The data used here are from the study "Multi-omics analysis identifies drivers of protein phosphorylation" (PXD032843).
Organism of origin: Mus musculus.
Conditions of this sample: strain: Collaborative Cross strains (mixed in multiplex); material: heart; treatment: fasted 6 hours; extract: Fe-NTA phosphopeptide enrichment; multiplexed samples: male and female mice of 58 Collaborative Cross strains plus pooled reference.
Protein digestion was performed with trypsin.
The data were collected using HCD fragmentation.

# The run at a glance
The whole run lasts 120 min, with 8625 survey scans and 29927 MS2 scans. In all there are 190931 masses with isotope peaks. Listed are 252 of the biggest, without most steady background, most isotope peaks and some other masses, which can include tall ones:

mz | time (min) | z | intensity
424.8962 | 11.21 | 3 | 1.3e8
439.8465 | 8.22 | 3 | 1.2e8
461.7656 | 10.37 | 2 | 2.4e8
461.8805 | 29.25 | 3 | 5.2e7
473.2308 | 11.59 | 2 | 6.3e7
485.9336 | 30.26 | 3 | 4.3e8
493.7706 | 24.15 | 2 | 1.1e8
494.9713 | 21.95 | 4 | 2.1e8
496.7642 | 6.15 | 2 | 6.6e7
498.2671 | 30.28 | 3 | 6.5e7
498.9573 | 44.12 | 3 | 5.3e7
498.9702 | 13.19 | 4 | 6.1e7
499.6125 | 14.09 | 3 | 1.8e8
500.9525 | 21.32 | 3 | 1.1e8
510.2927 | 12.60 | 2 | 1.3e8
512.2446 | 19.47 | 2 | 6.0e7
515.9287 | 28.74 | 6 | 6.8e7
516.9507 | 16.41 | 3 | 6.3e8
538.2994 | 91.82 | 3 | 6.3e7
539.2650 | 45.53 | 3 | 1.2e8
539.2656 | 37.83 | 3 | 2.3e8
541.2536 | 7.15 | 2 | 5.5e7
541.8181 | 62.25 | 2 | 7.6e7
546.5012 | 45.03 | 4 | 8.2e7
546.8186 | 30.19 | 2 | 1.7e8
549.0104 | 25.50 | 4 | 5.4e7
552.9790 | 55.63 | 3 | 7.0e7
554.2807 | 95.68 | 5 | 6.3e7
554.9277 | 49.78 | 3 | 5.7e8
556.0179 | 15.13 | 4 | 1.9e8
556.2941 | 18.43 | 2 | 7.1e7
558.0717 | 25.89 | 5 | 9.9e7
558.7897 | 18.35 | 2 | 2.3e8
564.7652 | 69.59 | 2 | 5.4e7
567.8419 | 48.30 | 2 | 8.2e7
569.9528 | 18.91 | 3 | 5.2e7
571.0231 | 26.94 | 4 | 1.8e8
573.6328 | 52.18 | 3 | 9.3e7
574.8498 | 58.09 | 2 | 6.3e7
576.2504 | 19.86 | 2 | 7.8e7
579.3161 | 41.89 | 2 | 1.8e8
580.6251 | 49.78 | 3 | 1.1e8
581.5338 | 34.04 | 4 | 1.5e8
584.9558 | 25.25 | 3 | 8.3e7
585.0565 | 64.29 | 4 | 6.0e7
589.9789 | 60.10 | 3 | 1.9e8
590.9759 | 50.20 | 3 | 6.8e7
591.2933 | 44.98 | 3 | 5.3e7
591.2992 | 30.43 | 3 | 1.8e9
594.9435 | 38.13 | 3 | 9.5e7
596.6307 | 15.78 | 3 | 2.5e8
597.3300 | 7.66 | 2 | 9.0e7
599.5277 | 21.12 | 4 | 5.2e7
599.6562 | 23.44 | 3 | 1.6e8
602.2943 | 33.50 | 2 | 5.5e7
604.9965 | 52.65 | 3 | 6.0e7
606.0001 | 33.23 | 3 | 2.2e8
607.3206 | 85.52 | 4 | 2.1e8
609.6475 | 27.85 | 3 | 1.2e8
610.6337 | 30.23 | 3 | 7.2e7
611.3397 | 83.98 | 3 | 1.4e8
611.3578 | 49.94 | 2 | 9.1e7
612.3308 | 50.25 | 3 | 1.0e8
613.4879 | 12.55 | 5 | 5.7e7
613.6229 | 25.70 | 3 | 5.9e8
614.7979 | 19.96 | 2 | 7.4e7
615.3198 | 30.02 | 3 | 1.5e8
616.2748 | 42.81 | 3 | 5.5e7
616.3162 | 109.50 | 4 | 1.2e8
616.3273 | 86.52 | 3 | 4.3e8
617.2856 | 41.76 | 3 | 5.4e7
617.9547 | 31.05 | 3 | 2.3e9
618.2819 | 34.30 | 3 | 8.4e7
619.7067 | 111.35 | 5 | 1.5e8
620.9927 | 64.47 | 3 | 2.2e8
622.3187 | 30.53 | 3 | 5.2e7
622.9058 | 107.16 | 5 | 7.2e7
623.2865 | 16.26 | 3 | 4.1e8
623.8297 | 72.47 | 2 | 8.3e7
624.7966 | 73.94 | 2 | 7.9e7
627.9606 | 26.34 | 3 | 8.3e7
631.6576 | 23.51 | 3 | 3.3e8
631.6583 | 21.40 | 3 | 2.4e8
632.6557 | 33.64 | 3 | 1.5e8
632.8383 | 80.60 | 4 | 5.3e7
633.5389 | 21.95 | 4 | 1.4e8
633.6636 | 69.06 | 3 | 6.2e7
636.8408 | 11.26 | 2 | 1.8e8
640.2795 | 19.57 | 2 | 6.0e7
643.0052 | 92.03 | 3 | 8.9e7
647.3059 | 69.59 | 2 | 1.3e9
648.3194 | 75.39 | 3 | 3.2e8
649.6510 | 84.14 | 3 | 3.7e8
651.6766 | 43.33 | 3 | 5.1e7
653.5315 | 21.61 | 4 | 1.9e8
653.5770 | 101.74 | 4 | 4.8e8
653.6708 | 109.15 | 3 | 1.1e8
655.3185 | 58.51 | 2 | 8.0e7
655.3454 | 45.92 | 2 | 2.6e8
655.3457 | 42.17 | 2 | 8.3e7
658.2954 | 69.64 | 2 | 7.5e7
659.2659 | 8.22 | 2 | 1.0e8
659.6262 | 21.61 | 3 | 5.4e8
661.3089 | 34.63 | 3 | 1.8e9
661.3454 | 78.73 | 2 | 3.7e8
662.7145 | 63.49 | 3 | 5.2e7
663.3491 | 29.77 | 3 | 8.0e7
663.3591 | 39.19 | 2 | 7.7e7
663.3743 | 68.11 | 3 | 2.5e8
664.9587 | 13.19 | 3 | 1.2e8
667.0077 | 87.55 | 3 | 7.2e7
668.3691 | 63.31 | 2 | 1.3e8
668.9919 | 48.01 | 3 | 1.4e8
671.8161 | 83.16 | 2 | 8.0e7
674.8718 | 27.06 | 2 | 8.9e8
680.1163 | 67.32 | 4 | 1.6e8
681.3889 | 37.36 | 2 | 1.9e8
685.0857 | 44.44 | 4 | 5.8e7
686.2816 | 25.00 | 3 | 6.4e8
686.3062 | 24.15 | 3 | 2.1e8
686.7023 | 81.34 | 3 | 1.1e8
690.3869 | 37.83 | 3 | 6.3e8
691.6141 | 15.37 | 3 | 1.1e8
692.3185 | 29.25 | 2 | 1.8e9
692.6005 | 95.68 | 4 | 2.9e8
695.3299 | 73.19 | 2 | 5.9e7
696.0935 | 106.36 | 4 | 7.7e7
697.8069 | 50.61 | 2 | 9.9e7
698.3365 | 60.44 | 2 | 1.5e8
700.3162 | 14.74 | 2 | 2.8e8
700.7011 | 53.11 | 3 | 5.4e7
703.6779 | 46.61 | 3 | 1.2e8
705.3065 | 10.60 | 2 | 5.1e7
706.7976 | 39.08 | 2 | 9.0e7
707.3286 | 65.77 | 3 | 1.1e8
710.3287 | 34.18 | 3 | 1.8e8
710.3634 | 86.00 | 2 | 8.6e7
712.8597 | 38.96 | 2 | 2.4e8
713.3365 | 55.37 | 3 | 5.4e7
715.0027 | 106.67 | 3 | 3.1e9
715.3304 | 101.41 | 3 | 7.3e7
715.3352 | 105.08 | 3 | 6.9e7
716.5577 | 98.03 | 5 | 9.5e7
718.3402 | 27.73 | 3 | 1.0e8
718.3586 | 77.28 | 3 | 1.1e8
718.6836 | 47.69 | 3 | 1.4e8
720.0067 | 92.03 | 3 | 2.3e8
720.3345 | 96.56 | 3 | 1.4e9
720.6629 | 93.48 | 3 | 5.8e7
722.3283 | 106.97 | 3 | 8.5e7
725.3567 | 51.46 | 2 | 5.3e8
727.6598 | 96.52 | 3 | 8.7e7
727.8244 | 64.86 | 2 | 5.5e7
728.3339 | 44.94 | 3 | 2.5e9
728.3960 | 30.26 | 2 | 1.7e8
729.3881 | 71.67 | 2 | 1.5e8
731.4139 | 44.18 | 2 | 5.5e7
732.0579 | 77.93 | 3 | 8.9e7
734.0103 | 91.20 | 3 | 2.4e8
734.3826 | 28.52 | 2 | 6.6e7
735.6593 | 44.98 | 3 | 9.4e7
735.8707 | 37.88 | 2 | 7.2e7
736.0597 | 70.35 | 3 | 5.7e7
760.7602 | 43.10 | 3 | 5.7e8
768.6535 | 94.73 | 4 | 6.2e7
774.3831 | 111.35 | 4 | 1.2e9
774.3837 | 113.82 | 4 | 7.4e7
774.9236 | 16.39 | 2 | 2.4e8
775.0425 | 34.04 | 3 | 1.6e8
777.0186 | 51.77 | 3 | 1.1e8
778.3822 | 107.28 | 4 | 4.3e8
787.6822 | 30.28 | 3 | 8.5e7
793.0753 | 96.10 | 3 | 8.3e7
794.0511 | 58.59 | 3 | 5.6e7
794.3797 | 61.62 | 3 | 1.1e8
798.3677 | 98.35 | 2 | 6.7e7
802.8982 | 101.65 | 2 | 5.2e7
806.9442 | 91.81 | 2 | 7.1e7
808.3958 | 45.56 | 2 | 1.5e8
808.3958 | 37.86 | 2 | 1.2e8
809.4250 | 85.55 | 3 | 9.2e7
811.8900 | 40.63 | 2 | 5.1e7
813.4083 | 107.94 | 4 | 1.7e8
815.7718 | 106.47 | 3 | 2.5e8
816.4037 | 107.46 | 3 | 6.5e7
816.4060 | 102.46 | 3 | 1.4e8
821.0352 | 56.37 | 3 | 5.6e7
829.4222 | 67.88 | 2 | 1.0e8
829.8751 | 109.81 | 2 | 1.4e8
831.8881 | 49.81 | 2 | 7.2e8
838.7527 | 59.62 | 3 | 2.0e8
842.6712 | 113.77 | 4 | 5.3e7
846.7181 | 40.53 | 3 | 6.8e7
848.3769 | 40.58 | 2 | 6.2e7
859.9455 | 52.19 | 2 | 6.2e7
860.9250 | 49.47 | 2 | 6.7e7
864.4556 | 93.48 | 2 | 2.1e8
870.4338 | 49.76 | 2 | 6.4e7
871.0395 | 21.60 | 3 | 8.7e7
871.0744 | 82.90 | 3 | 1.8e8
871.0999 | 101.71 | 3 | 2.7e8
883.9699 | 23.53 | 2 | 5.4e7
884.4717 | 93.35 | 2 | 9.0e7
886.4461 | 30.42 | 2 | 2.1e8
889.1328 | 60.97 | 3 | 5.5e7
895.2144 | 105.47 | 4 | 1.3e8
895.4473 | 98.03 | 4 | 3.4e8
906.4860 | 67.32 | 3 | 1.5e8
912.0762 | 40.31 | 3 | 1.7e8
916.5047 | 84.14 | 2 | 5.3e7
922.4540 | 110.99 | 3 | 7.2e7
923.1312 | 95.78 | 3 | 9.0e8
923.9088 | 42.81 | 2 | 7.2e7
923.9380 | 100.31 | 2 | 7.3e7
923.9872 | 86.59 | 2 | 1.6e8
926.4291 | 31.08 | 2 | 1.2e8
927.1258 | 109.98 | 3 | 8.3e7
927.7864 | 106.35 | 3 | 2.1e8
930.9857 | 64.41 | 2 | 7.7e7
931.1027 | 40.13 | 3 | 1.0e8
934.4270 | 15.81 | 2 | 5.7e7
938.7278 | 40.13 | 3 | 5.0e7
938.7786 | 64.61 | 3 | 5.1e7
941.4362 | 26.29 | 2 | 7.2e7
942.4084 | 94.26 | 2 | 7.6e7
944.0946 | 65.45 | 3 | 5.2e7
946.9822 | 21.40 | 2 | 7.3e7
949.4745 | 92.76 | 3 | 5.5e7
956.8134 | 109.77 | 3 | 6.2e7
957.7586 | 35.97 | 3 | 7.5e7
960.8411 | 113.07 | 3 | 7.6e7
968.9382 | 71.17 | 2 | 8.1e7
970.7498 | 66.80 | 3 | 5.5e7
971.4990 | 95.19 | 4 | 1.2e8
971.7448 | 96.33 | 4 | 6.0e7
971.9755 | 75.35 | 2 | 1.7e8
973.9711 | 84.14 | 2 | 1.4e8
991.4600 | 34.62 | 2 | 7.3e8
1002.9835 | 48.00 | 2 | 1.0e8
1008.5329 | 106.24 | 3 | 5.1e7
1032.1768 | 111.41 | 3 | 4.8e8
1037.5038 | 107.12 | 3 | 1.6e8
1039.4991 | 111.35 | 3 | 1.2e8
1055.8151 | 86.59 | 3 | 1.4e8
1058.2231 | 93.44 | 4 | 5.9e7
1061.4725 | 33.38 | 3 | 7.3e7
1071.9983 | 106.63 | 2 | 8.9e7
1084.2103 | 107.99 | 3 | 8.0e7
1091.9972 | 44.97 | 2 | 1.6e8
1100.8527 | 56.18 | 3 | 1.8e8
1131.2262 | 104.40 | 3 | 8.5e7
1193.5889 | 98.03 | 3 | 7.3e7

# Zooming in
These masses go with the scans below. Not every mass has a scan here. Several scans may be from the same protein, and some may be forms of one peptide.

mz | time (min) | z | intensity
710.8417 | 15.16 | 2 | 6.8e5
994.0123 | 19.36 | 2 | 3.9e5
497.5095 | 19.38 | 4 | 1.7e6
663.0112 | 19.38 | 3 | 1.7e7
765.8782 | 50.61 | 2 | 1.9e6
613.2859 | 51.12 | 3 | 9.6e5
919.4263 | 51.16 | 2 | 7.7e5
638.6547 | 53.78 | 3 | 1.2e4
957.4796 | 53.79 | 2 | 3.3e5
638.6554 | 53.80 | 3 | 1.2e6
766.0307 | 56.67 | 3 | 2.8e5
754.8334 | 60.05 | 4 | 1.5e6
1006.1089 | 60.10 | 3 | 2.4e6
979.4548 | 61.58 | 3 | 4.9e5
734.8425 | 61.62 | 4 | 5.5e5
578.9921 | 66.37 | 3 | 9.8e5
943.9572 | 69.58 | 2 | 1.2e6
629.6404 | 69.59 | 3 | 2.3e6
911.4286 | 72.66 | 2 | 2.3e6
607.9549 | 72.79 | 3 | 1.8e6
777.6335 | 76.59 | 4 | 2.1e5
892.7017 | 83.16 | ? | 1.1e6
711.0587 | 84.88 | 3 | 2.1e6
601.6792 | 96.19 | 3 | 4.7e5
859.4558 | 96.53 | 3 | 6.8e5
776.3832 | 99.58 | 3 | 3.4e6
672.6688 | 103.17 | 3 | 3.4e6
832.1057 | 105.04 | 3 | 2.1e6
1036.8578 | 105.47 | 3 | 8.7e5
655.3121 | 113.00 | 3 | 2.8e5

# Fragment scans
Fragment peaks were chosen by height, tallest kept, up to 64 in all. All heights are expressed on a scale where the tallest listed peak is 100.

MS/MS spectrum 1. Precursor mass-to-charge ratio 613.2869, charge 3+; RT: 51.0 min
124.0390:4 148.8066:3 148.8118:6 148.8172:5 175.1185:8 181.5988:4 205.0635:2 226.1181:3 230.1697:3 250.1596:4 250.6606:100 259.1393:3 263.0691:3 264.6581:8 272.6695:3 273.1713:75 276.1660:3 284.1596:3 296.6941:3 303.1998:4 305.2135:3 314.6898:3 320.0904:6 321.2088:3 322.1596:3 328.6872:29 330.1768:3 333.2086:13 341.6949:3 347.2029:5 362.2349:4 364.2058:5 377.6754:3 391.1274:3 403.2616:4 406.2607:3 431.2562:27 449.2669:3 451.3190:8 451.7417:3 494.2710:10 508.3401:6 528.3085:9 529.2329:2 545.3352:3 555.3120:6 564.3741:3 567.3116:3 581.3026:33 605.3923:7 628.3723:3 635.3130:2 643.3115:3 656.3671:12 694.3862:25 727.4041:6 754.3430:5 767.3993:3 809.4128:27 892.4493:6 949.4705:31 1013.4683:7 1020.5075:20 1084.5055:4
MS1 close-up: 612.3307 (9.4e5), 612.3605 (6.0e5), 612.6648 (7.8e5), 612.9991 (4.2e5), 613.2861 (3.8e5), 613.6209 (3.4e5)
Candidate: [TMTpro]-GS[Phospho]PQAGM[Oxidation]DLSFATR
Est. probability: 99%
Other contenders: none found
Identified fragments: {"175.1185": "y1", "276.1660": "y2", "347.2029": "y3", "494.2710": "y4", "581.3026": "y5", "694.3862": "y6", "809.4128": "y7", "1013.4683": "y9", "1084.5055": "y10", "362.2349": "b1", "529.2329": "b2", "754.3430": "b4", "259.1393": "y2-NH3", "330.1768": "y3-NH3", "892.4493": "y8-CH4SO", "949.4705": "y9-CH4SO", "1020.5075": "y10-CH4SO", "431.2562": "b2-H3PO4", "528.3085": "b3-H3PO4", "656.3671": "b4-H3PO4", "727.4041": "b5-H3PO4", "320.0904": "int. GM[Oxidation]D", "391.1274": "int. AGM[Oxidation]D", "305.2135": "whole tag"}

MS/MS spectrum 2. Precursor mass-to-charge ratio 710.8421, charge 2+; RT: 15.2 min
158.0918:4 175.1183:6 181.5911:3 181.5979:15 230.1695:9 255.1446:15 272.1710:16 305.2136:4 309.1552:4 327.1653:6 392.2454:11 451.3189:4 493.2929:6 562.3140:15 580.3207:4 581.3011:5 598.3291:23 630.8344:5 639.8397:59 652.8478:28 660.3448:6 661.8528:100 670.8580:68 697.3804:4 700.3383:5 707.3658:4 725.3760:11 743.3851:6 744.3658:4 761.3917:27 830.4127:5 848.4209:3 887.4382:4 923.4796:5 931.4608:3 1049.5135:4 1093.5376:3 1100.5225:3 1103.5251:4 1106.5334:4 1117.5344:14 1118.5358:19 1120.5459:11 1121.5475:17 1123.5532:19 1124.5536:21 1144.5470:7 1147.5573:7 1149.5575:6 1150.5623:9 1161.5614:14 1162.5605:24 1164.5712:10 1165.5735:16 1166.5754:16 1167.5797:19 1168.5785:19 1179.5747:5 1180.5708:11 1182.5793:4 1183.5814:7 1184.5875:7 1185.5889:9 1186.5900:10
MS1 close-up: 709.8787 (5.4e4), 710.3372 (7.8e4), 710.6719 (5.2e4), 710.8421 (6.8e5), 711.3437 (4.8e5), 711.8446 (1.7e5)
Candidate: [TMTpro]-STS[Phospho]YPTQPR
Est. probability: 98%
Other contenders: none found
Identified fragments: {"175.1183": "y1", "272.1710": "y2", "598.3291": "y5", "761.3917": "y6", "392.2454": "b1", "493.2929": "b2", "158.0918": "y1-NH3", "255.1446": "y2-NH3", "580.3207": "y5-H2O", "581.3011": "y5-NH3", "743.3851": "y6-H2O", "744.3658": "y6-NH3", "830.4127": "y7-H3PO4", "931.4608": "y8-H3PO4", "562.3140": "b3-H3PO4", "725.3760": "b4-H3PO4", "923.4796": "b6-H3PO4", "661.8528": "p-H3PO4^2", "309.1552": "int. PTQ-H2O", "327.1653": "int. PTQ", "305.2136": "whole tag"}

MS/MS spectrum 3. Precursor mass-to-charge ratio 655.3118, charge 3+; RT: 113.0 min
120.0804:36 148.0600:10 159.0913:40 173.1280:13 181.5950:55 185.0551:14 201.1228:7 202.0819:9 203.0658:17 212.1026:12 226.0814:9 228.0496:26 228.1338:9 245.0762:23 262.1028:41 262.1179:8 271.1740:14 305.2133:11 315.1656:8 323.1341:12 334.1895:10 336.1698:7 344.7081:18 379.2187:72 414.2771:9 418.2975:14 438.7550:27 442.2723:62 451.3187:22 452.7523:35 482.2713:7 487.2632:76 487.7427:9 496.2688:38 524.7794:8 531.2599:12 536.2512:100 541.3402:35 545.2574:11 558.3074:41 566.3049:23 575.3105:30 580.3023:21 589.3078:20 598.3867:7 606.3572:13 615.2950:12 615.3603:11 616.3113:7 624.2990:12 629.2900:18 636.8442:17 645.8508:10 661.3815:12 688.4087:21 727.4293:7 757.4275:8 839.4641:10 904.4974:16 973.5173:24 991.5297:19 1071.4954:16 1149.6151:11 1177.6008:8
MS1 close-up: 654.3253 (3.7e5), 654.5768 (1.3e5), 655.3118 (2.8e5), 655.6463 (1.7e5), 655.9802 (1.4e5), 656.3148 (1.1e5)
Candidate: [TMTpro]-HVFS[Phospho]FSWLNSLNE
Est. probability: 99%
Other contenders: none found
Identified fragments: {"148.0600": "y1", "262.1028": "y2", "442.2723": "b1", "541.3402": "b2", "271.1740": "b2^2", "688.4087": "b3", "344.7081": "b3^2", "545.2574": "b6^2", "245.0762": "y2-NH3", "757.4275": "b4-H3PO4", "379.2187": "b4-H3PO4^2", "904.4974": "b5-H3PO4", "452.7523": "b5-H3PO4^2", "991.5297": "b6-H3PO4", "1071.4954": "b6-H2O", "496.2688": "b6-H3PO4^2", "536.2512": "b6-H2O^2", "1177.6008": "b7-H3PO4", "589.3078": "b7-H3PO4^2", "629.2900": "b7-H2O^2", "645.8508": "b8-H3PO4^2", "414.2771": "a1", "173.1280": "int. SL-CO", "201.1228": "int. SL", "202.0819": "int. NS", "228.1338": "int. LN", "315.1656": "int. LNS", "120.0804": "imm(F)", "159.0913": "imm(W)", "305.2133": "whole tag"}

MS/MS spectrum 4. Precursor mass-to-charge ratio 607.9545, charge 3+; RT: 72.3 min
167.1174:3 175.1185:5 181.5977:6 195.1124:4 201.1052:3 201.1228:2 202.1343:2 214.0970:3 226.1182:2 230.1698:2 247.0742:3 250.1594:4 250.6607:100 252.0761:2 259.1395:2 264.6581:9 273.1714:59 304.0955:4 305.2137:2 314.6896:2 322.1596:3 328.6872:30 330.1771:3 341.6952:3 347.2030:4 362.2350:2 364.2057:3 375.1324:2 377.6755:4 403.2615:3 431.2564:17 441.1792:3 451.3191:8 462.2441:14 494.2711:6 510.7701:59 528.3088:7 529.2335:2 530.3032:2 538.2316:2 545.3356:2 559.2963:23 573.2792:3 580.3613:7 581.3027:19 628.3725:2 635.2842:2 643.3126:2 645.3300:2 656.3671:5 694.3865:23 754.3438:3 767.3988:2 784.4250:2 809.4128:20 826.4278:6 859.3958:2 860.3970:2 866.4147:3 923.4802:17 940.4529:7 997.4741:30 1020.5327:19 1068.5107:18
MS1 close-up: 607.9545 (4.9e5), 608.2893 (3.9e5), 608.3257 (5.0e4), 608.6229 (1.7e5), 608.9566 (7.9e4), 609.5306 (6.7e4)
Against scan 1, the neutral mass is about 16.00 Da lighter. Shared peaks include that scan's b2, b4, y1, y3, y4, y5, y6 and y7. Shifted by that mass: that scan's y9 to 997.4741, y10 to 1068.5107.
Candidate: [TMTpro]-GS[Phospho]PQAGMDLSFATR
Est. probability: 99%
Other contenders: none found
Identified fragments: {"175.1185": "y1", "347.2030": "y3", "494.2711": "y4", "581.3027": "y5", "694.3865": "y6", "809.4128": "y7", "940.4529": "y8", "997.4741": "y9", "1068.5107": "y10", "362.2350": "b1", "529.2335": "b2", "754.3438": "b4", "259.1395": "y2-NH3", "330.1771": "y3-NH3", "431.2564": "b2-H3PO4", "528.3088": "b3-H3PO4", "656.3671": "b4-H3PO4", "784.4250": "b6-H3PO4", "304.0955": "int. GMD", "375.1324": "int. AGMD", "305.2137": "whole tag"}

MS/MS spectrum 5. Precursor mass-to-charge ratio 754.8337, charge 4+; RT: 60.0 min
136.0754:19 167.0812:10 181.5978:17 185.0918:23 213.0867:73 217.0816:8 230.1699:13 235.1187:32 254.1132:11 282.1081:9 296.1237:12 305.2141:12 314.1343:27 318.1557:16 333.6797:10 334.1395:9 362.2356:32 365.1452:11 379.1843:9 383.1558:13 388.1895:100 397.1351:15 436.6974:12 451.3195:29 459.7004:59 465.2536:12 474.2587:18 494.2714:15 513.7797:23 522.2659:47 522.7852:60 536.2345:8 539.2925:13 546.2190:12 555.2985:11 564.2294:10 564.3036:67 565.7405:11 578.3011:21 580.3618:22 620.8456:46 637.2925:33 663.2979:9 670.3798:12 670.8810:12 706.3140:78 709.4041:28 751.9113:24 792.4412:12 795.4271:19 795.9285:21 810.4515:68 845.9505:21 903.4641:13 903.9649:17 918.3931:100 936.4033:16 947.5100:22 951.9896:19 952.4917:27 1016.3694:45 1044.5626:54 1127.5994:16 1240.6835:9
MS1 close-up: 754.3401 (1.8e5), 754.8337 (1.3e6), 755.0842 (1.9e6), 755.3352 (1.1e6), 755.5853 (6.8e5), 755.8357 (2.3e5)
Candidate: [TMTpro]-GC[Carbamidomethyl]DS[Phospho]PDPDTSYVLT[Phospho]PHTEEK[TMTpro]
Est. probability: 99%
Other contenders: none found
Identified fragments: {"451.3195": "y1", "580.3618": "y2", "709.4041": "y3", "810.4515": "y4", "947.5100": "y5", "474.2587": "y5^2", "1044.5626": "y6", "522.7852": "y6^2", "362.2356": "b1", "522.2659": "b2", "637.2925": "b3", "1016.3694": "b6", "792.4412": "y4-H2O", "465.2536": "y5-H2O^2", "513.7797": "y6-H2O^2", "1127.5994": "y7-H3PO4", "564.3036": "y7-H3PO4^2", "1240.6835": "y8-H3PO4", "620.8456": "y8-H3PO4^2", "670.3798": "y9-H3PO4^2", "751.9113": "y10-H3PO4^2", "795.4271": "y11-H3PO4^2", "845.9505": "y12-H3PO4^2", "903.4641": "y13-H3PO4^2", "951.9896": "y14-H3PO4^2", "706.3140": "b4-H3PO4", "918.3931": "b6-H3PO4", "494.2714": "a2", "185.0918": "int. PD-CO", "213.0867": "int. PD", "217.0816": "int. DT", "235.1187": "int. PH", "296.1237": "int. PDT-H2O", "314.1343": "int. PDT", "564.2294": "int. PDTSY", "663.2979": "int. PDTSYV", "136.0754": "imm(Y)", "305.2141": "whole tag", "670.8810": "y9-H3PO4^2 M+1", "795.9285": "y11-H3PO4^2 M+1", "903.9649": "y13-H3PO4^2 M+1", "952.4917": "y14-H3PO4^2 M+1"}

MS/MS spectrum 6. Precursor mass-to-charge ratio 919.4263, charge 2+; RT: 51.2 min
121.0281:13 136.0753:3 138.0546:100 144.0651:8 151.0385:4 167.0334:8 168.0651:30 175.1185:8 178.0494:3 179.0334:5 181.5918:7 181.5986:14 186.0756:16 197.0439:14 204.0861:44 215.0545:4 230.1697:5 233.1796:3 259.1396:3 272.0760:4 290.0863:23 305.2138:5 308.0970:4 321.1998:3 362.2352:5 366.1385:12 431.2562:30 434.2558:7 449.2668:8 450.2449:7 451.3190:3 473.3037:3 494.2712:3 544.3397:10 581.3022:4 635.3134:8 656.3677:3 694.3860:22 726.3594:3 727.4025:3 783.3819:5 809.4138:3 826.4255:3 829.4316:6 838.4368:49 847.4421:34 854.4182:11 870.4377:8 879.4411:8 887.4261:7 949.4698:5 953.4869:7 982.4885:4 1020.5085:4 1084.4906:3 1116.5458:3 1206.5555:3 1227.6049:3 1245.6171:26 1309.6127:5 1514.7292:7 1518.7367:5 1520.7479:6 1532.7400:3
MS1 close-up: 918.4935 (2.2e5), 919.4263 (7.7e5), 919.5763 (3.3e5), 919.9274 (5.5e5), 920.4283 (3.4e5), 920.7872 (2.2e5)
Same neutral mass as scan 1, at another charge and at about the same time. Shared peaks include scan 1's b1, y1, y4, y5, y6 and y7.
Candidate: [TMTpro]-GS[Phospho]PQAGM[Oxidation]DLSFATR
Est. probability: 90%
Other contenders: none found
Identified fragments: {"175.1185": "y1", "494.2712": "y4", "581.3022": "y5", "694.3860": "y6", "809.4138": "y7", "1309.6127": "y12", "362.2352": "b1", "259.1396": "y2-NH3", "949.4698": "y9-CH4SO", "1020.5085": "y10-CH4SO", "1245.6171": "y12-CH4SO", "431.2562": "b2-H3PO4", "656.3677": "b4-H3PO4", "727.4025": "b5-H3PO4", "870.4377": "p-H3PO4^2", "887.4261": "p-CH4SO^2", "305.2138": "whole tag"}

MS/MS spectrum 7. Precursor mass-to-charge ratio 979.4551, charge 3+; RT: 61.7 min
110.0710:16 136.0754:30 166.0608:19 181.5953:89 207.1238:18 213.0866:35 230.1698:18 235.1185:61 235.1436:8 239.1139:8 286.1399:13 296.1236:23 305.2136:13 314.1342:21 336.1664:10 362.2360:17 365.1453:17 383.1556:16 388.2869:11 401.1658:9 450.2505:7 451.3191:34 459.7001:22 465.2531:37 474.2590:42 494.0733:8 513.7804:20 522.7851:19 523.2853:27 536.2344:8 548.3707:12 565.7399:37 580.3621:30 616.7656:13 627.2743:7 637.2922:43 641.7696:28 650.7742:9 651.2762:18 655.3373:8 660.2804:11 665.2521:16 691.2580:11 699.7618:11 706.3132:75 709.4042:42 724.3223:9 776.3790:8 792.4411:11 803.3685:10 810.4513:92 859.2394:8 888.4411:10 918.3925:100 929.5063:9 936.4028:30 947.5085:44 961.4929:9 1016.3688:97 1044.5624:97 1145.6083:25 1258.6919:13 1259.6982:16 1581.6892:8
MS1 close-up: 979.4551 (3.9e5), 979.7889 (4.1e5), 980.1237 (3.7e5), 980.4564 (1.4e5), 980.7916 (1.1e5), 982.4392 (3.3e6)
Compared with scan 5, the neutral mass is about 79.96 Da lighter. The peaks in common include that scan's y1, y2, y3, y4, y5, y5^2, y6 and y6^2.
Candidate: [TMTpro]-GC[Carbamidomethyl]DS[Phospho]PDPDTSYVLTPHTEEK[TMTpro]
Est. probability: 99%
Other contenders: none found
Identified fragments: {"451.3191": "y1", "580.3621": "y2", "709.4042": "y3", "810.4513": "y4", "947.5085": "y5", "474.2590": "y5^2", "1044.5624": "y6", "522.7851": "y6^2", "1145.6083": "y7", "1258.6919": "y8", "362.2360": "b1", "637.2922": "b3", "1016.3688": "b6", "792.4411": "y4-H2O", "929.5063": "y5-H2O", "465.2531": "y5-H2O^2", "513.7804": "y6-H2O^2", "706.3132": "b4-H3PO4", "803.3685": "b5-H3PO4", "918.3925": "b6-H3PO4", "207.1238": "int. PH-CO", "213.0866": "int. PD", "235.1185": "int. PH", "239.1139": "int. HT", "296.1236": "int. PDT-H2O", "314.1342": "int. PDT", "336.1664": "int. TPH", "401.1658": "int. PDTS", "110.0710": "imm(H)", "136.0754": "imm(Y)", "305.2136": "whole tag", "1259.6982": "y8 M+1"}

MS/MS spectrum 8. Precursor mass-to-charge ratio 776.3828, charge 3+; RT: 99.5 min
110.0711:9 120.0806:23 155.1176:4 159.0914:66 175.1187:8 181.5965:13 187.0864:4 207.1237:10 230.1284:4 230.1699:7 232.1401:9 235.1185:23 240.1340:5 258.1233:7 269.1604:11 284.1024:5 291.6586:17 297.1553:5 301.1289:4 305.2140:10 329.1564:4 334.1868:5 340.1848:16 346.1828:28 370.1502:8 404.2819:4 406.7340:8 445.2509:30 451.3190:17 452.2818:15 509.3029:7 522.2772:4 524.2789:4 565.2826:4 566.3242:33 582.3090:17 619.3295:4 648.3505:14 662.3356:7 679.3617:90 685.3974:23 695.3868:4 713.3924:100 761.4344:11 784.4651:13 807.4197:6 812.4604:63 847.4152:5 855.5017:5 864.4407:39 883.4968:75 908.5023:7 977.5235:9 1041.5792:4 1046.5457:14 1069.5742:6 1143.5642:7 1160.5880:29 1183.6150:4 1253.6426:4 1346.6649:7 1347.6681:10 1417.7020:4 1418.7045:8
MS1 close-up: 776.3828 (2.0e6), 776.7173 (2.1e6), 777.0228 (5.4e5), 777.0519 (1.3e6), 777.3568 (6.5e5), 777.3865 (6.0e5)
Candidate: [TMTpro]-FGGFVAWNS[Phospho]LGQPHVNGR
Est. probability: 99%
Other contenders: none found
Identified fragments: {"175.1187": "y1", "232.1401": "y2", "346.1828": "y3", "445.2509": "y4", "582.3090": "y5", "291.6586": "y5^2", "679.3617": "y6", "340.1848": "y6^2", "807.4197": "y7", "864.4407": "y8", "977.5235": "y9", "452.2818": "b1", "509.3029": "b2", "566.3242": "b3", "713.3924": "b4", "812.4604": "b5", "883.4968": "b6", "1069.5742": "b7", "1183.6150": "b8", "329.1564": "y3-NH3", "565.2826": "y5-NH3", "662.3356": "y6-NH3", "847.4152": "y8-NH3", "1046.5457": "y10-H3PO4", "1160.5880": "y11-H3PO4", "1346.6649": "y12-H3PO4", "1417.7020": "y13-H3PO4", "695.3868": "b4-H2O", "685.3974": "a4", "784.4651": "a5", "855.5017": "a6", "1041.5792": "a7", "207.1237": "int. PH-CO", "230.1284": "int. AW-CO", "235.1185": "int. PH", "258.1233": "int. AW", "301.1289": "int. WN", "334.1868": "int. PHV", "110.0711": "imm(H)", "120.0806": "imm(F)", "159.0914": "imm(W)", "305.2140": "whole tag", "1347.6681": "y12-H3PO4 M+1"}

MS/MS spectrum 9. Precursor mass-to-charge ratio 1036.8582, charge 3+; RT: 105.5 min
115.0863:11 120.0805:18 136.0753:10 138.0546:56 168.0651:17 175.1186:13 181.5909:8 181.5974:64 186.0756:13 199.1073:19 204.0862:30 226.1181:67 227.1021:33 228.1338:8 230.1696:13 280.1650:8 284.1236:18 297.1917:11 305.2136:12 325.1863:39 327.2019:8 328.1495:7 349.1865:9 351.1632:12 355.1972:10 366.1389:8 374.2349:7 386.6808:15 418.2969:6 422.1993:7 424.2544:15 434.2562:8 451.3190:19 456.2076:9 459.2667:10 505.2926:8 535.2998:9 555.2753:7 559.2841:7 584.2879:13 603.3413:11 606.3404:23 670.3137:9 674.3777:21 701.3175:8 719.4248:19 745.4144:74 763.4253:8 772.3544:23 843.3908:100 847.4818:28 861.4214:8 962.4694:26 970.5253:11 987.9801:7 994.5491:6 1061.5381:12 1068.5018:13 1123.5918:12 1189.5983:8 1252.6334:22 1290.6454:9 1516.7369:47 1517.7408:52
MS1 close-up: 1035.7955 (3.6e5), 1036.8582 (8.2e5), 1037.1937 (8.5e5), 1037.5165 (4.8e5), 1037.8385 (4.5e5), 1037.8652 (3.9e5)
Candidate: [TMTpro]-S[Phospho]TQAAPQVVLNVPETQVTC[Carbamidomethyl]LENGLR
Est. probability: 80%
Other contenders: [TMTpro]-ST[Phospho]QAAPQVVLNVPETQVTC[Carbamidomethyl]LENGLR (20%)
Identified fragments, assuming the first: {"175.1186": "y1", "459.2667": "y4", "861.4214": "y7", "962.4694": "y8", "1061.5381": "y9", "1189.5983": "y10", "1290.6454": "y11", "1516.7369": "y13", "701.3175": "b3", "772.3544": "b4", "843.3908": "b5", "1068.5018": "b7", "603.3413": "b3-H3PO4", "674.3777": "b4-H3PO4", "745.4144": "b5-H3PO4", "970.5253": "b7-H3PO4", "325.1863": "int. PQV", "327.2019": "int. QVV", "328.1495": "int. PET", "424.2544": "int. PQVV", "456.2076": "int. PETQ", "555.2753": "int. PETQV", "305.2136": "whole tag", "1517.7408": "y13 M+1"}

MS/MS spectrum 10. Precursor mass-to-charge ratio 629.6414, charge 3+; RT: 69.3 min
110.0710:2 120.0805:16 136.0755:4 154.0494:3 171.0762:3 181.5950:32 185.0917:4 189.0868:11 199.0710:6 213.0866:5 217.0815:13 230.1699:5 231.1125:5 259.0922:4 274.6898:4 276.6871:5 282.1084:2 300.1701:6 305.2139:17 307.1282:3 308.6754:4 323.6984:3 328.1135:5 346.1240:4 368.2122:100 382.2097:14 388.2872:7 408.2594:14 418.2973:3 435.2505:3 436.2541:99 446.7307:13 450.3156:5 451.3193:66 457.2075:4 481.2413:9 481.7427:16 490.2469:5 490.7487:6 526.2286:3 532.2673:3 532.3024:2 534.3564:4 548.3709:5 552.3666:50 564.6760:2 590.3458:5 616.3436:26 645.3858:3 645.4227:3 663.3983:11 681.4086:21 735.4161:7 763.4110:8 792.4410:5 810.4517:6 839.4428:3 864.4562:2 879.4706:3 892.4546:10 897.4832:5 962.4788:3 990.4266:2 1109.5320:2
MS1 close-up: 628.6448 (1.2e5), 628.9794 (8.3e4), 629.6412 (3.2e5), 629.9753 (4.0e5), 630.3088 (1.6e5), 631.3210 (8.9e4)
Candidate: [TMTpro]-MPT[Phospho]FESEETK[TMTpro]
Est. probability: 99%
Other contenders: none found
Identified fragments: {"451.3193": "y1", "552.3666": "y2", "276.6871": "y2^2", "681.4086": "y3", "810.4517": "y4", "897.4832": "y5", "436.2541": "b1", "990.4266": "b5", "534.3564": "y2-H2O", "663.3983": "y3-H2O", "792.4410": "y4-H2O", "879.4706": "y5-H2O", "616.3436": "b3-H3PO4", "763.4110": "b4-H3PO4", "892.4546": "b5-H3PO4", "408.2594": "a1", "189.0868": "int. ES-CO", "199.0710": "int. ES-H2O", "217.0815": "int. ES", "259.0922": "int. EE", "328.1135": "int. ESE-H2O", "346.1240": "int. ESE", "120.0805": "imm(F)", "305.2139": "whole tag"}

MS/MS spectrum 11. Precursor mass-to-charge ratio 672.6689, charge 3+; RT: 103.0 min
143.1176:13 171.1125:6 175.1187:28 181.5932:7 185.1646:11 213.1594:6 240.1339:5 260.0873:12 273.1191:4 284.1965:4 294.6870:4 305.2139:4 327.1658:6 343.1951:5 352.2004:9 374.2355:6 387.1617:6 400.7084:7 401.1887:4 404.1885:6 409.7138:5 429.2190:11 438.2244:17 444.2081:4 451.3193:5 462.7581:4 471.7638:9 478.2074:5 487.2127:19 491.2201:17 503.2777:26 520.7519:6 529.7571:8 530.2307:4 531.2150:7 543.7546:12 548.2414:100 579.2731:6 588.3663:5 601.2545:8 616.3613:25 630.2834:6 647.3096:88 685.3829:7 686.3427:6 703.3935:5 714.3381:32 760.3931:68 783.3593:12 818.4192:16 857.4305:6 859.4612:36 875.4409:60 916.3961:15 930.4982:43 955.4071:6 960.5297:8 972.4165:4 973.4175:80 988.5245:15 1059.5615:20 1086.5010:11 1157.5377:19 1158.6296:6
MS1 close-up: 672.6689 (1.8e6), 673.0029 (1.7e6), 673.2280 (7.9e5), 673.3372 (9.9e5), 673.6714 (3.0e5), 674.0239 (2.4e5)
Candidate: [TMTpro]-S[Phospho]ELSDGIAVLVGSNDR
Est. probability: 99%
Other contenders: none found
Identified fragments: {"175.1187": "y1", "404.1885": "y3", "491.2201": "y4", "548.2414": "y5", "647.3096": "y6", "760.3931": "y7", "859.4612": "y8", "930.4982": "y9", "601.2545": "b2", "714.3381": "b3", "916.3961": "b5", "973.4175": "b6", "1086.5010": "b7", "1157.5377": "b8", "273.1191": "y2-NH3", "387.1617": "y3-NH3", "530.2307": "y5-H2O", "531.2150": "y5-NH3", "630.2834": "y6-NH3", "503.2777": "b2-H3PO4", "616.3613": "b3-H3PO4", "703.3935": "b4-H3PO4", "783.3593": "b4-H2O", "818.4192": "b5-H3PO4", "875.4409": "b6-H3PO4", "955.4071": "b6-H2O", "988.5245": "b7-H3PO4", "1059.5615": "b8-H3PO4", "1158.6296": "b9-H3PO4", "686.3427": "a3", "143.1176": "int. GI-CO", "171.1125": "int. GI", "185.1646": "int. VL-CO", "213.1594": "int. VL", "260.0873": "int. SDG", "284.1965": "int. IAV", "305.2139": "whole tag"}

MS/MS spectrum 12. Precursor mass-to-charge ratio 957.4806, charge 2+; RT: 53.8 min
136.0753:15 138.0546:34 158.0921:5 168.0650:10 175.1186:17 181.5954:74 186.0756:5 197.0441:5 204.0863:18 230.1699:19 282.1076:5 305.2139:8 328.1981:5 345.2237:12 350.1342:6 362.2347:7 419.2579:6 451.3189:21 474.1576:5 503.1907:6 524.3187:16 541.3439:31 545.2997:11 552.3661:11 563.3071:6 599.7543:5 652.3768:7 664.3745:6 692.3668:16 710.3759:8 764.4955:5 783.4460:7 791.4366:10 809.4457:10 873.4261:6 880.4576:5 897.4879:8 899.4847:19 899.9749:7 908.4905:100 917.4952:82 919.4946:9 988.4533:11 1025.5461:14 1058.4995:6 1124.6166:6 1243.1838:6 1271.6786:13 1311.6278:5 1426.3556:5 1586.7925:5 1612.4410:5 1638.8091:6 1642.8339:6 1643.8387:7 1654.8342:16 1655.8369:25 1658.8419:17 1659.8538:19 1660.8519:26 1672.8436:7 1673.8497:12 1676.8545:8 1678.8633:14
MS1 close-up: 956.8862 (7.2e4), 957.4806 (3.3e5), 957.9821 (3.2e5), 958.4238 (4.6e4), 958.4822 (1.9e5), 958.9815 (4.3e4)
Candidate: [TMTpro]-GGGS[Phospho]FVQNNQPVGLR
Est. probability: 99%
Other contenders: none found
Identified fragments: {"175.1186": "y1", "345.2237": "y3", "541.3439": "y5", "783.4460": "y7", "897.4879": "y8", "1025.5461": "y9", "1124.6166": "y10", "1271.6786": "y11", "362.2347": "b1", "419.2579": "b2", "158.0921": "y1-NH3", "328.1981": "y3-NH3", "524.3187": "y5-NH3", "652.3768": "y6-NH3", "880.4576": "y8-NH3", "545.2997": "b4-H3PO4", "692.3668": "b5-H3PO4", "791.4366": "b6-H3PO4", "919.4946": "b7-H3PO4", "908.4905": "p-H3PO4^2", "305.2139": "whole tag"}

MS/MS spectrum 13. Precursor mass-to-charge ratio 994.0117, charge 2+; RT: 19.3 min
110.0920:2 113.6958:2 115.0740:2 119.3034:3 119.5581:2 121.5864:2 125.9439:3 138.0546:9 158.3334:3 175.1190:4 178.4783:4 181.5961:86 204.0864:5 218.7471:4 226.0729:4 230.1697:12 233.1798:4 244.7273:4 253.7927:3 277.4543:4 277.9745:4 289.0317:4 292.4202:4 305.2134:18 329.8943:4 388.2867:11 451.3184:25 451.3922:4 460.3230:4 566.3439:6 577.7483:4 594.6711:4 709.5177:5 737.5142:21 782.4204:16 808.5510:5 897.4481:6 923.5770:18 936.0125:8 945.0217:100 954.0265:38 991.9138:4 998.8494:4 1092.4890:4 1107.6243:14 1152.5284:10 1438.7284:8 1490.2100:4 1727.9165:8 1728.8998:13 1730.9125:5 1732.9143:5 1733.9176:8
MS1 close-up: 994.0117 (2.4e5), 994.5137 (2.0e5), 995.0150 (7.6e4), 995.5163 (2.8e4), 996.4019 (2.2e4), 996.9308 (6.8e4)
Candidate: [TMTpro]-K[TMTpro]ADS[Phospho]DSEDK[TMTpro]
Est. probability: 99%
Other contenders: none found
Identified fragments: {"451.3184": "y1", "566.3439": "y2", "782.4204": "y4", "897.4481": "y5", "737.5142": "b1", "808.5510": "b2", "923.5770": "b3", "1152.5284": "y8-H3PO4", "1107.6243": "b5-H3PO4", "1438.7284": "b8-H3PO4", "709.5177": "a1", "945.0217": "p-H3PO4^2", "305.2134": "whole tag"}

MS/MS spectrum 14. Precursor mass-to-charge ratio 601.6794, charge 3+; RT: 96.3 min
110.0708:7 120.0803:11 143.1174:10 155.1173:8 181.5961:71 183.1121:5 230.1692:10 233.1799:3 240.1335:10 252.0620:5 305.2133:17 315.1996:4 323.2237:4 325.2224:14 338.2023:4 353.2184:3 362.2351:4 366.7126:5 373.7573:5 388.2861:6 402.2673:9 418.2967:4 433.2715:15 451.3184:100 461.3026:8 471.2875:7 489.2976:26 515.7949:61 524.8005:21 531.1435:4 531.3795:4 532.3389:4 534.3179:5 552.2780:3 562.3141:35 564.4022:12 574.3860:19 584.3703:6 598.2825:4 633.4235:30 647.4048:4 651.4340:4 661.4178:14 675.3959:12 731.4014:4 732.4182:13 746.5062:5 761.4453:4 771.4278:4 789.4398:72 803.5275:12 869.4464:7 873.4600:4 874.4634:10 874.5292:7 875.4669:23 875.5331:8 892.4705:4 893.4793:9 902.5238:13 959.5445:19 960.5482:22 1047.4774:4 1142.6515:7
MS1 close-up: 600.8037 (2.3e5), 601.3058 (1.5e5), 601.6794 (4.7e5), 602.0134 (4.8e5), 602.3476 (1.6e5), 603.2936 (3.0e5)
Candidate: [TMTpro]-QELGGLGIS[Phospho]IK[TMTpro]
Est. probability: 99%
Other contenders: none found
Identified fragments: {"451.3184": "y1", "564.4022": "y2", "731.4014": "y3", "433.2715": "b1", "562.3141": "b2", "675.3959": "b3", "732.4182": "b4", "789.4398": "b5", "902.5238": "b6", "959.5445": "b7", "633.4235": "y3-H3PO4", "746.5062": "y4-H3PO4", "373.7573": "y4-H3PO4^2", "803.5275": "y5-H3PO4", "402.2673": "y5-H3PO4^2", "771.4278": "b5-H2O", "534.3179": "a2", "647.4048": "a3", "761.4453": "a5", "874.5292": "a6", "305.2133": "whole tag", "875.5331": "a6 M+1", "960.5482": "b7 M+1"}

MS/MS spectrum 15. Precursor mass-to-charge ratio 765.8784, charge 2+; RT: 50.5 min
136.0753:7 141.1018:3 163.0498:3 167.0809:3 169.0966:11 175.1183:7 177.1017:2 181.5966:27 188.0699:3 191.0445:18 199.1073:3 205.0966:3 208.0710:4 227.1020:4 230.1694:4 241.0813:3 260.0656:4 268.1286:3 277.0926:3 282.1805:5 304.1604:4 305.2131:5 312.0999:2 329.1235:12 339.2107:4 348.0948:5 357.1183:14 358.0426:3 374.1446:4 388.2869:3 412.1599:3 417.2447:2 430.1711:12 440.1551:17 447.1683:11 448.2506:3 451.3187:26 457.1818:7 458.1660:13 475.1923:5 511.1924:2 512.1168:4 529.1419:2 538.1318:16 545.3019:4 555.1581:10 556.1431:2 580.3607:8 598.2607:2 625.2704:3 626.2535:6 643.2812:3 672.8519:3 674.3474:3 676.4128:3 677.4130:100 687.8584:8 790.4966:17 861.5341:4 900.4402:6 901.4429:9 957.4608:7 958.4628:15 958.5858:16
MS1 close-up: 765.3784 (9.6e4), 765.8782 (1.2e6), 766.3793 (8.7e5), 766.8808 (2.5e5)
Candidate: [Acetyl]-SM[Oxidation]PYGM[Oxidation]PLEK[TMTpro]
Est. probability: 70%
Other contenders: [Acetyl]-SM[Oxidation]PYGM[Oxidation]LPEK[TMTpro] (15%)
Identified fragments, assuming the first: {"451.3187": "y1", "580.3607": "y2", "790.4966": "y4", "374.1446": "b3", "676.4128": "y3-NH3", "136.0753": "imm(Y)", "305.2131": "whole tag"}

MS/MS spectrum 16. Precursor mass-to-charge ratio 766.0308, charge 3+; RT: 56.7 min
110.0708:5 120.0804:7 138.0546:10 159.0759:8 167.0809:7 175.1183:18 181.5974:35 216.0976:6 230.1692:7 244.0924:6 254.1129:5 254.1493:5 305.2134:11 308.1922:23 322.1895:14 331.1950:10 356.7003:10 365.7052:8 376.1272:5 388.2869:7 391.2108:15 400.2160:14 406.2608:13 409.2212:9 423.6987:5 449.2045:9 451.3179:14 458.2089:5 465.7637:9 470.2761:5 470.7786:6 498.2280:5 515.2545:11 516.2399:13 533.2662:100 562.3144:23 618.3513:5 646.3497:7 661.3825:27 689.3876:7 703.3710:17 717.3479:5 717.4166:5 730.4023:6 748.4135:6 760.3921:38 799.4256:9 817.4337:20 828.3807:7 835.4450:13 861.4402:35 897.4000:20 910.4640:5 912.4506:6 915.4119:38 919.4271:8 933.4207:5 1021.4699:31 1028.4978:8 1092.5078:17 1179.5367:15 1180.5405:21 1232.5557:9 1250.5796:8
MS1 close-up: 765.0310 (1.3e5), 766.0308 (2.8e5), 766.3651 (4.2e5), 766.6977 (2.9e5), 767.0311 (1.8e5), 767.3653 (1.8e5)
Candidate: [TMTpro]-TSS[Phospho]VSSLASAC[Carbamidomethyl]TGGIPSSSR
Est. probability: 50%
Other contenders: [TMTpro]-TS[Phospho]SVSSLASAC[Carbamidomethyl]TGGIPSSSR (50%)
Identified fragments, assuming the first: {"175.1183": "y1", "533.2662": "y5", "646.3497": "y6", "703.3710": "y7", "760.3921": "y8", "861.4402": "y9", "1021.4699": "y10", "1092.5078": "y11", "1179.5367": "y12", "1250.5796": "y13", "406.2608": "b1", "933.4207": "b6", "515.2545": "y5-H2O", "516.2399": "y5-NH3", "1232.5557": "y13-H2O", "562.3144": "b3-H3PO4", "661.3825": "b4-H3PO4", "748.4135": "b5-H3PO4", "828.3807": "b5-H2O", "835.4450": "b6-H3PO4", "915.4119": "b6-H2O", "1028.4978": "b7-H2O", "159.0759": "int. AS", "216.0976": "int. TGG", "376.1272": "int. C[Carbamidomethyl]TGG", "305.2134": "whole tag", "1180.5405": "y12 M+1"}

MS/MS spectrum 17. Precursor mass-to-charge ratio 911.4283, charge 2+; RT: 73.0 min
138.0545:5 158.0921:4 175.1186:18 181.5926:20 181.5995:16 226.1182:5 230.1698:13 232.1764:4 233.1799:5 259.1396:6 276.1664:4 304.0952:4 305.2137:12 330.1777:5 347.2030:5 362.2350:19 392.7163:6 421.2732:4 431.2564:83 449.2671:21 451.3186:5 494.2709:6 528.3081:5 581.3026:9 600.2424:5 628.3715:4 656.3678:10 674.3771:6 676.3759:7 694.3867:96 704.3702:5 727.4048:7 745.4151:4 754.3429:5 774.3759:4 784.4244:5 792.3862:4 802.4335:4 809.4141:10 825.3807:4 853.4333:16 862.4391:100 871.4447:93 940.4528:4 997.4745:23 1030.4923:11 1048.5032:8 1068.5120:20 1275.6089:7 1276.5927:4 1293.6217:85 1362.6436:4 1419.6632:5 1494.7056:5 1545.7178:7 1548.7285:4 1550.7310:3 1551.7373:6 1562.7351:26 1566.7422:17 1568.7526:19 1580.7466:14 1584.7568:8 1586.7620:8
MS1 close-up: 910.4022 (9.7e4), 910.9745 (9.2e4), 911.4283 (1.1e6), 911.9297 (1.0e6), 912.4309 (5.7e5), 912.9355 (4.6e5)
Same neutral mass as scan 4, in a different charge state. Shared peaks include that scan's y3, y4, y5, y6, y7, y8, y9 and y10.
Candidate: [TMTpro]-GS[Phospho]PQAGMDLSFATR
Est. probability: 99%
Other contenders: none found
Identified fragments: {"175.1186": "y1", "276.1664": "y2", "347.2030": "y3", "494.2709": "y4", "581.3026": "y5", "694.3867": "y6", "809.4141": "y7", "940.4528": "y8", "997.4745": "y9", "1068.5120": "y10", "1293.6217": "y12", "362.2350": "b1", "754.3429": "b4", "825.3807": "b5", "158.0921": "y1-NH3", "259.1396": "y2-NH3", "330.1777": "y3-NH3", "676.3759": "y6-H2O", "792.3862": "y7-NH3", "1275.6089": "y12-H2O", "1276.5927": "y12-NH3", "1362.6436": "y13-H3PO4", "431.2564": "b2-H3PO4", "528.3081": "b3-H3PO4", "656.3678": "b4-H3PO4", "727.4048": "b5-H3PO4", "784.4244": "b6-H3PO4", "1030.4923": "b8-H3PO4", "862.4391": "p-H3PO4^2", "226.1182": "int. PQ", "304.0952": "int. GMD", "600.2424": "int. PQAGMD", "305.2137": "whole tag"}

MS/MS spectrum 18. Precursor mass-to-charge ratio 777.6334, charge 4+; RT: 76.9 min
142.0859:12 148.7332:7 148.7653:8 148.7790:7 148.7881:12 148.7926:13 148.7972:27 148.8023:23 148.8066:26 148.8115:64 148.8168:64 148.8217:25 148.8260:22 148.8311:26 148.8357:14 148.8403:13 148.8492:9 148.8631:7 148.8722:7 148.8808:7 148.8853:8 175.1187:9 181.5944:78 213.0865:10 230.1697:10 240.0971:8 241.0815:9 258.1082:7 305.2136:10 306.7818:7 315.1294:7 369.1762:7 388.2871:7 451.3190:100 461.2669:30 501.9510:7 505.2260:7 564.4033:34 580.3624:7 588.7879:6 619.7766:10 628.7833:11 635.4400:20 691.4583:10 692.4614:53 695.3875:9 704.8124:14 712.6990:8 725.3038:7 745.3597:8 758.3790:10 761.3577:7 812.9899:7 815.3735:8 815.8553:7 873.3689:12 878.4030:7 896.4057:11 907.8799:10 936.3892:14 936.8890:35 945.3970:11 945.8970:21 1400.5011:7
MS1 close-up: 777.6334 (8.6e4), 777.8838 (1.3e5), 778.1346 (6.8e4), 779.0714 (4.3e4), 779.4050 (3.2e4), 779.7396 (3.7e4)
Candidate: [TMTpro]-SS[Phospho]PHSFTQSTGEDSGLQEGVGALK[TMTpro]
Est. probability: 70%
Other contenders: [TMTpro]-S[Phospho]SPHSFTQSTGEDSGLQEGVGALK[TMTpro] (15%); [TMTpro]-SSPHS[Phospho]FTQSTGEDSGLQEGVGALK[TMTpro] (5%)
Identified fragments, assuming the first: {"451.3190": "y1", "564.4033": "y2", "635.4400": "y3", "692.4614": "y4", "628.7833": "b8^2", "815.8553": "b12^2", "873.3689": "b13^2", "945.3970": "b15^2", "461.2669": "b2-H3PO4", "505.2260": "b6-H2O^2", "619.7766": "b8-H2O^2", "907.8799": "b14-H2O^2", "896.4057": "b15-H3PO4^2", "936.3892": "b15-H2O^2", "936.8890": "b15-NH3^2", "315.1294": "int. QEG", "305.2136": "whole tag", "945.8970": "b15^2 M+1"}

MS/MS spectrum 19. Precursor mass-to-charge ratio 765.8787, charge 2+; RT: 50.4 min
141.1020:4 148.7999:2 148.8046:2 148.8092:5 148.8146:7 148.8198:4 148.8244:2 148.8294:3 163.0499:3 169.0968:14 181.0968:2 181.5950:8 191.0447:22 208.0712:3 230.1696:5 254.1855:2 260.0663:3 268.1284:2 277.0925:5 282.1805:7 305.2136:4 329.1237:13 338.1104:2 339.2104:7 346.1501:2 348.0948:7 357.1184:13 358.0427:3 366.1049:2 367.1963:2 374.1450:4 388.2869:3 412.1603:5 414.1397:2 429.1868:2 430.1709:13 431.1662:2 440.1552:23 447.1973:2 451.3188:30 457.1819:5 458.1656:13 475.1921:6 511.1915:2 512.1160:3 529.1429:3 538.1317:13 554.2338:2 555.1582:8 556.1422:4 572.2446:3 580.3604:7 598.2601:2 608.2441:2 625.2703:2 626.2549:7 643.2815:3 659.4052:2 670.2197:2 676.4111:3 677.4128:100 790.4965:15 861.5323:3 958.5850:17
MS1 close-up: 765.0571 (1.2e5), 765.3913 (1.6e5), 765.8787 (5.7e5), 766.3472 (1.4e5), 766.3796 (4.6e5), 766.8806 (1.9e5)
Candidate: [Acetyl]-SM[Oxidation]PYGM[Oxidation]LPEK[TMTpro]
Est. probability: 55%
Other contenders: [Acetyl]-SM[Oxidation]PYGM[Oxidation]PLEK[TMTpro] (20%)
Identified fragments, assuming the first: {"451.3188": "y1", "580.3604": "y2", "677.4128": "y3", "790.4965": "y4", "659.4052": "y3-H2O", "305.2136": "whole tag"}

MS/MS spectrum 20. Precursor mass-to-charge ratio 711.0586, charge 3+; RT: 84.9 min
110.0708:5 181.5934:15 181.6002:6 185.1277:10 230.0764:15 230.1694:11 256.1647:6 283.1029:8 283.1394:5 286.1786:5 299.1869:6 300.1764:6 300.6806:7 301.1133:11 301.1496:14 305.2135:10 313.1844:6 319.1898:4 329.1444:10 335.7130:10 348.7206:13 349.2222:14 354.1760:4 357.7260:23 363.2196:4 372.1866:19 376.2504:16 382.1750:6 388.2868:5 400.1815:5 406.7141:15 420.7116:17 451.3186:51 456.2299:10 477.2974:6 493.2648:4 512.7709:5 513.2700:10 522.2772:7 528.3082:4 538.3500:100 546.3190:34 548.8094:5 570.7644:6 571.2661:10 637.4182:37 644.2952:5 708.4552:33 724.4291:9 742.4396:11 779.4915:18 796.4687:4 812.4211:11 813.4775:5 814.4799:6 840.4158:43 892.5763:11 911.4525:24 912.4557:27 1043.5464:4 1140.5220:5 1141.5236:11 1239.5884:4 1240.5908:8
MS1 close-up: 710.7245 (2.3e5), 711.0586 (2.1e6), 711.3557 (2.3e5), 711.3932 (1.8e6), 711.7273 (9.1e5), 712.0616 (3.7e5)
Candidate: [TMTpro]-ATS[Phospho]PVANGGVLAAVSK[TMTpro] at M+1
Est. probability: 90%
Other contenders: none found
Identified fragments: {"451.3186": "y1", "538.3500": "y2", "637.4182": "y3", "708.4552": "y4", "779.4915": "y5", "892.5763": "y6", "376.2504": "b1", "477.2974": "b2", "644.2952": "b3", "840.4158": "b5", "911.4525": "b6", "546.3190": "b3-H3PO4", "742.4396": "b5-H3PO4", "813.4775": "b6-H3PO4", "812.4211": "a5", "185.1277": "int. LA", "256.1647": "int. LAA", "305.2135": "whole tag", "814.4799": "b6-H3PO4 M+1", "912.4557": "b6 M+1"}

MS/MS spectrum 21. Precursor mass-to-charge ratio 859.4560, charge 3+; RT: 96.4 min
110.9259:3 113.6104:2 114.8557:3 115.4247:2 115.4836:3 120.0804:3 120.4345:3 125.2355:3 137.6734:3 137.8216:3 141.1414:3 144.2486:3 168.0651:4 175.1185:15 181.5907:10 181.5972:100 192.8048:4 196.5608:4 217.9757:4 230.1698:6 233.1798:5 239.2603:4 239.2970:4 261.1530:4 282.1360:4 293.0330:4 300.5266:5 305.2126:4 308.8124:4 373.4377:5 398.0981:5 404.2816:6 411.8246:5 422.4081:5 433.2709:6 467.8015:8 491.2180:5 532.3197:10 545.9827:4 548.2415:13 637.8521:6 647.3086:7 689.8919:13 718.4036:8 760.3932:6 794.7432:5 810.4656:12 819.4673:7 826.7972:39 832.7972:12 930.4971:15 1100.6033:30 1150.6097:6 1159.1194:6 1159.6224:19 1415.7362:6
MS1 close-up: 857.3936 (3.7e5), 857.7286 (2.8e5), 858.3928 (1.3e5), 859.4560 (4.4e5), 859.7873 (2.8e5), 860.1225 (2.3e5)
Relative to scan 11, the neutral mass is about 560.36 Da heavier. Recurring here: scan 11's y1, y4, y5, y6, y7 and y9.
Candidate: [TMTpro]-QK[TMTpro]S[Phospho]ELSDGIAVLVGSNDR
Est. probability: 99%
Other contenders: none found
Identified fragments: {"175.1185": "y1", "491.2180": "y4", "548.2415": "y5", "647.3086": "y6", "760.3932": "y7", "930.4971": "y9", "1100.6033": "y11", "1415.7362": "y14", "433.2709": "b1", "637.8521": "b5^2", "467.8015": "b3-H3PO4^2", "532.3197": "b4-H3PO4^2", "689.8919": "b7-H3PO4^2", "718.4036": "b8-H3PO4^2", "810.4656": "b10-H3PO4^2", "826.7972": "p-H3PO4^3", "305.2126": "whole tag"}

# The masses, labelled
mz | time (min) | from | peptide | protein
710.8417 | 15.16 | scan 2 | [TMTpro]-STS[Phospho]YPTQPR | Nedd4l
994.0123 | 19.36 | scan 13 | [TMTpro]-K[TMTpro]ADS[Phospho]DSEDK[TMTpro] | Cbx1
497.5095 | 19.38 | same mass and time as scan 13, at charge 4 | [TMTpro]-K[TMTpro]ADS[Phospho]DSEDK[TMTpro] | Cbx1
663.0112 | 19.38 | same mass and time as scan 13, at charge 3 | [TMTpro]-K[TMTpro]ADS[Phospho]DSEDK[TMTpro] | Cbx1
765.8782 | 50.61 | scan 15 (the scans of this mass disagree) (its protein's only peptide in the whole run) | [Acetyl]-SM[Oxidation]PYGM[Oxidation]PLEK[TMTpro] (uncertain) | Ret, if the peptide is right (rests on one peptide)
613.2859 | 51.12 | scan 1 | [TMTpro]-GS[Phospho]PQAGM[Oxidation]DLSFATR | Sntb1
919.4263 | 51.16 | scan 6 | [TMTpro]-GS[Phospho]PQAGM[Oxidation]DLSFATR | Sntb1
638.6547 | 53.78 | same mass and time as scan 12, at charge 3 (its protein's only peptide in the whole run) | [TMTpro]-GGGS[Phospho]FVQNNQPVGLR | Kif5b (rests on one peptide)
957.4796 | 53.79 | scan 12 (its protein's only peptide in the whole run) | [TMTpro]-GGGS[Phospho]FVQNNQPVGLR | Kif5b (rests on one peptide)
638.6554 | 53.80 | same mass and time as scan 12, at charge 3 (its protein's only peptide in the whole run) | [TMTpro]-GGGS[Phospho]FVQNNQPVGLR | Kif5b (rests on one peptide)
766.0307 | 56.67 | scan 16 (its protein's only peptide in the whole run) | [TMTpro]-TSS[Phospho]VSSLASAC[Carbamidomethyl]TGGIPSSSR (site uncertain) | Pom121 (rests on one peptide)
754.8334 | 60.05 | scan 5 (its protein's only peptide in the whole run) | [TMTpro]-GC[Carbamidomethyl]DS[Phospho]PDPDTSYVLT[Phospho]PHTEEK[TMTpro] | Mef2a (rests on one peptide)
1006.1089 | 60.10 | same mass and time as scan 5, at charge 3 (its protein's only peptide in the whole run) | [TMTpro]-GC[Carbamidomethyl]DS[Phospho]PDPDTSYVLT[Phospho]PHTEEK[TMTpro] | Mef2a (rests on one peptide)
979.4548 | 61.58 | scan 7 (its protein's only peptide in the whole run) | [TMTpro]-GC[Carbamidomethyl]DS[Phospho]PDPDTSYVLTPHTEEK[TMTpro] | Mef2a (rests on one peptide)
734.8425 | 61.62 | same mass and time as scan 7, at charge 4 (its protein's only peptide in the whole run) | [TMTpro]-GC[Carbamidomethyl]DS[Phospho]PDPDTSYVLTPHTEEK[TMTpro] | Mef2a (rests on one peptide)
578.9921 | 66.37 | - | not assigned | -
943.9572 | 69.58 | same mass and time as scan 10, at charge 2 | [TMTpro]-MPT[Phospho]FESEETK[TMTpro] | Strn3
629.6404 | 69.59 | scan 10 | [TMTpro]-MPT[Phospho]FESEETK[TMTpro] | Strn3
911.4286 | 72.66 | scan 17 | [TMTpro]-GS[Phospho]PQAGMDLSFATR | Sntb1
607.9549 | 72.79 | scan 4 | [TMTpro]-GS[Phospho]PQAGMDLSFATR | Sntb1
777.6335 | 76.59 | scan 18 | [TMTpro]-SS[Phospho]PHSFTQSTGEDSGLQEGVGALK[TMTpro] (site uncertain) | Nedd4l
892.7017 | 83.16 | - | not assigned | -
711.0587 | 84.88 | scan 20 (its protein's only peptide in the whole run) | [TMTpro]-ATS[Phospho]PVANGGVLAAVSK[TMTpro] at M+1 | Kti12 (rests on one peptide)
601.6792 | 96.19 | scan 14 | [TMTpro]-QELGGLGIS[Phospho]IK[TMTpro] | Sntb1
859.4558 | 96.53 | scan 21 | [TMTpro]-QK[TMTpro]S[Phospho]ELSDGIAVLVGSNDR | Trim55
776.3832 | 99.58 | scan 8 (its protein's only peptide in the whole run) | [TMTpro]-FGGFVAWNS[Phospho]LGQPHVNGR | Ppm1k (rests on one peptide)
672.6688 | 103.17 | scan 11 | [TMTpro]-S[Phospho]ELSDGIAVLVGSNDR | Trim55
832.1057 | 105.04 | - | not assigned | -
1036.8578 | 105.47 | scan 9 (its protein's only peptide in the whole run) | [TMTpro]-S[Phospho]TQAAPQVVLNVPETQVTC[Carbamidomethyl]LENGLR (site uncertain) | Pmpcb (rests on one peptide)
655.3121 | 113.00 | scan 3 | [TMTpro]-HVFS[Phospho]FSWLNSLNE | Trim55

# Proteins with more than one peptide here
- Scans 1, 4, 6, 14 and 17: 2 peptides of Beta-1-syntrophin (Sntb1, Q99L88). These scans cover residues 117-127 and 387-400 of its 537 residues.
- Scans 2 and 18: 2 peptides of Neural precursor cell expressed, developmentally down-regulated gene 4-like (Nedd4l, A0A571BG49). These scans cover residues 42-65 and 273-281 of its 383 residues.
- Scans 3, 11 and 21: 3 peptides of Tripartite motif-containing 55 (Trim55, G3X8Y1). These scans cover residues 168-185 and 533-545 of its 545 residues.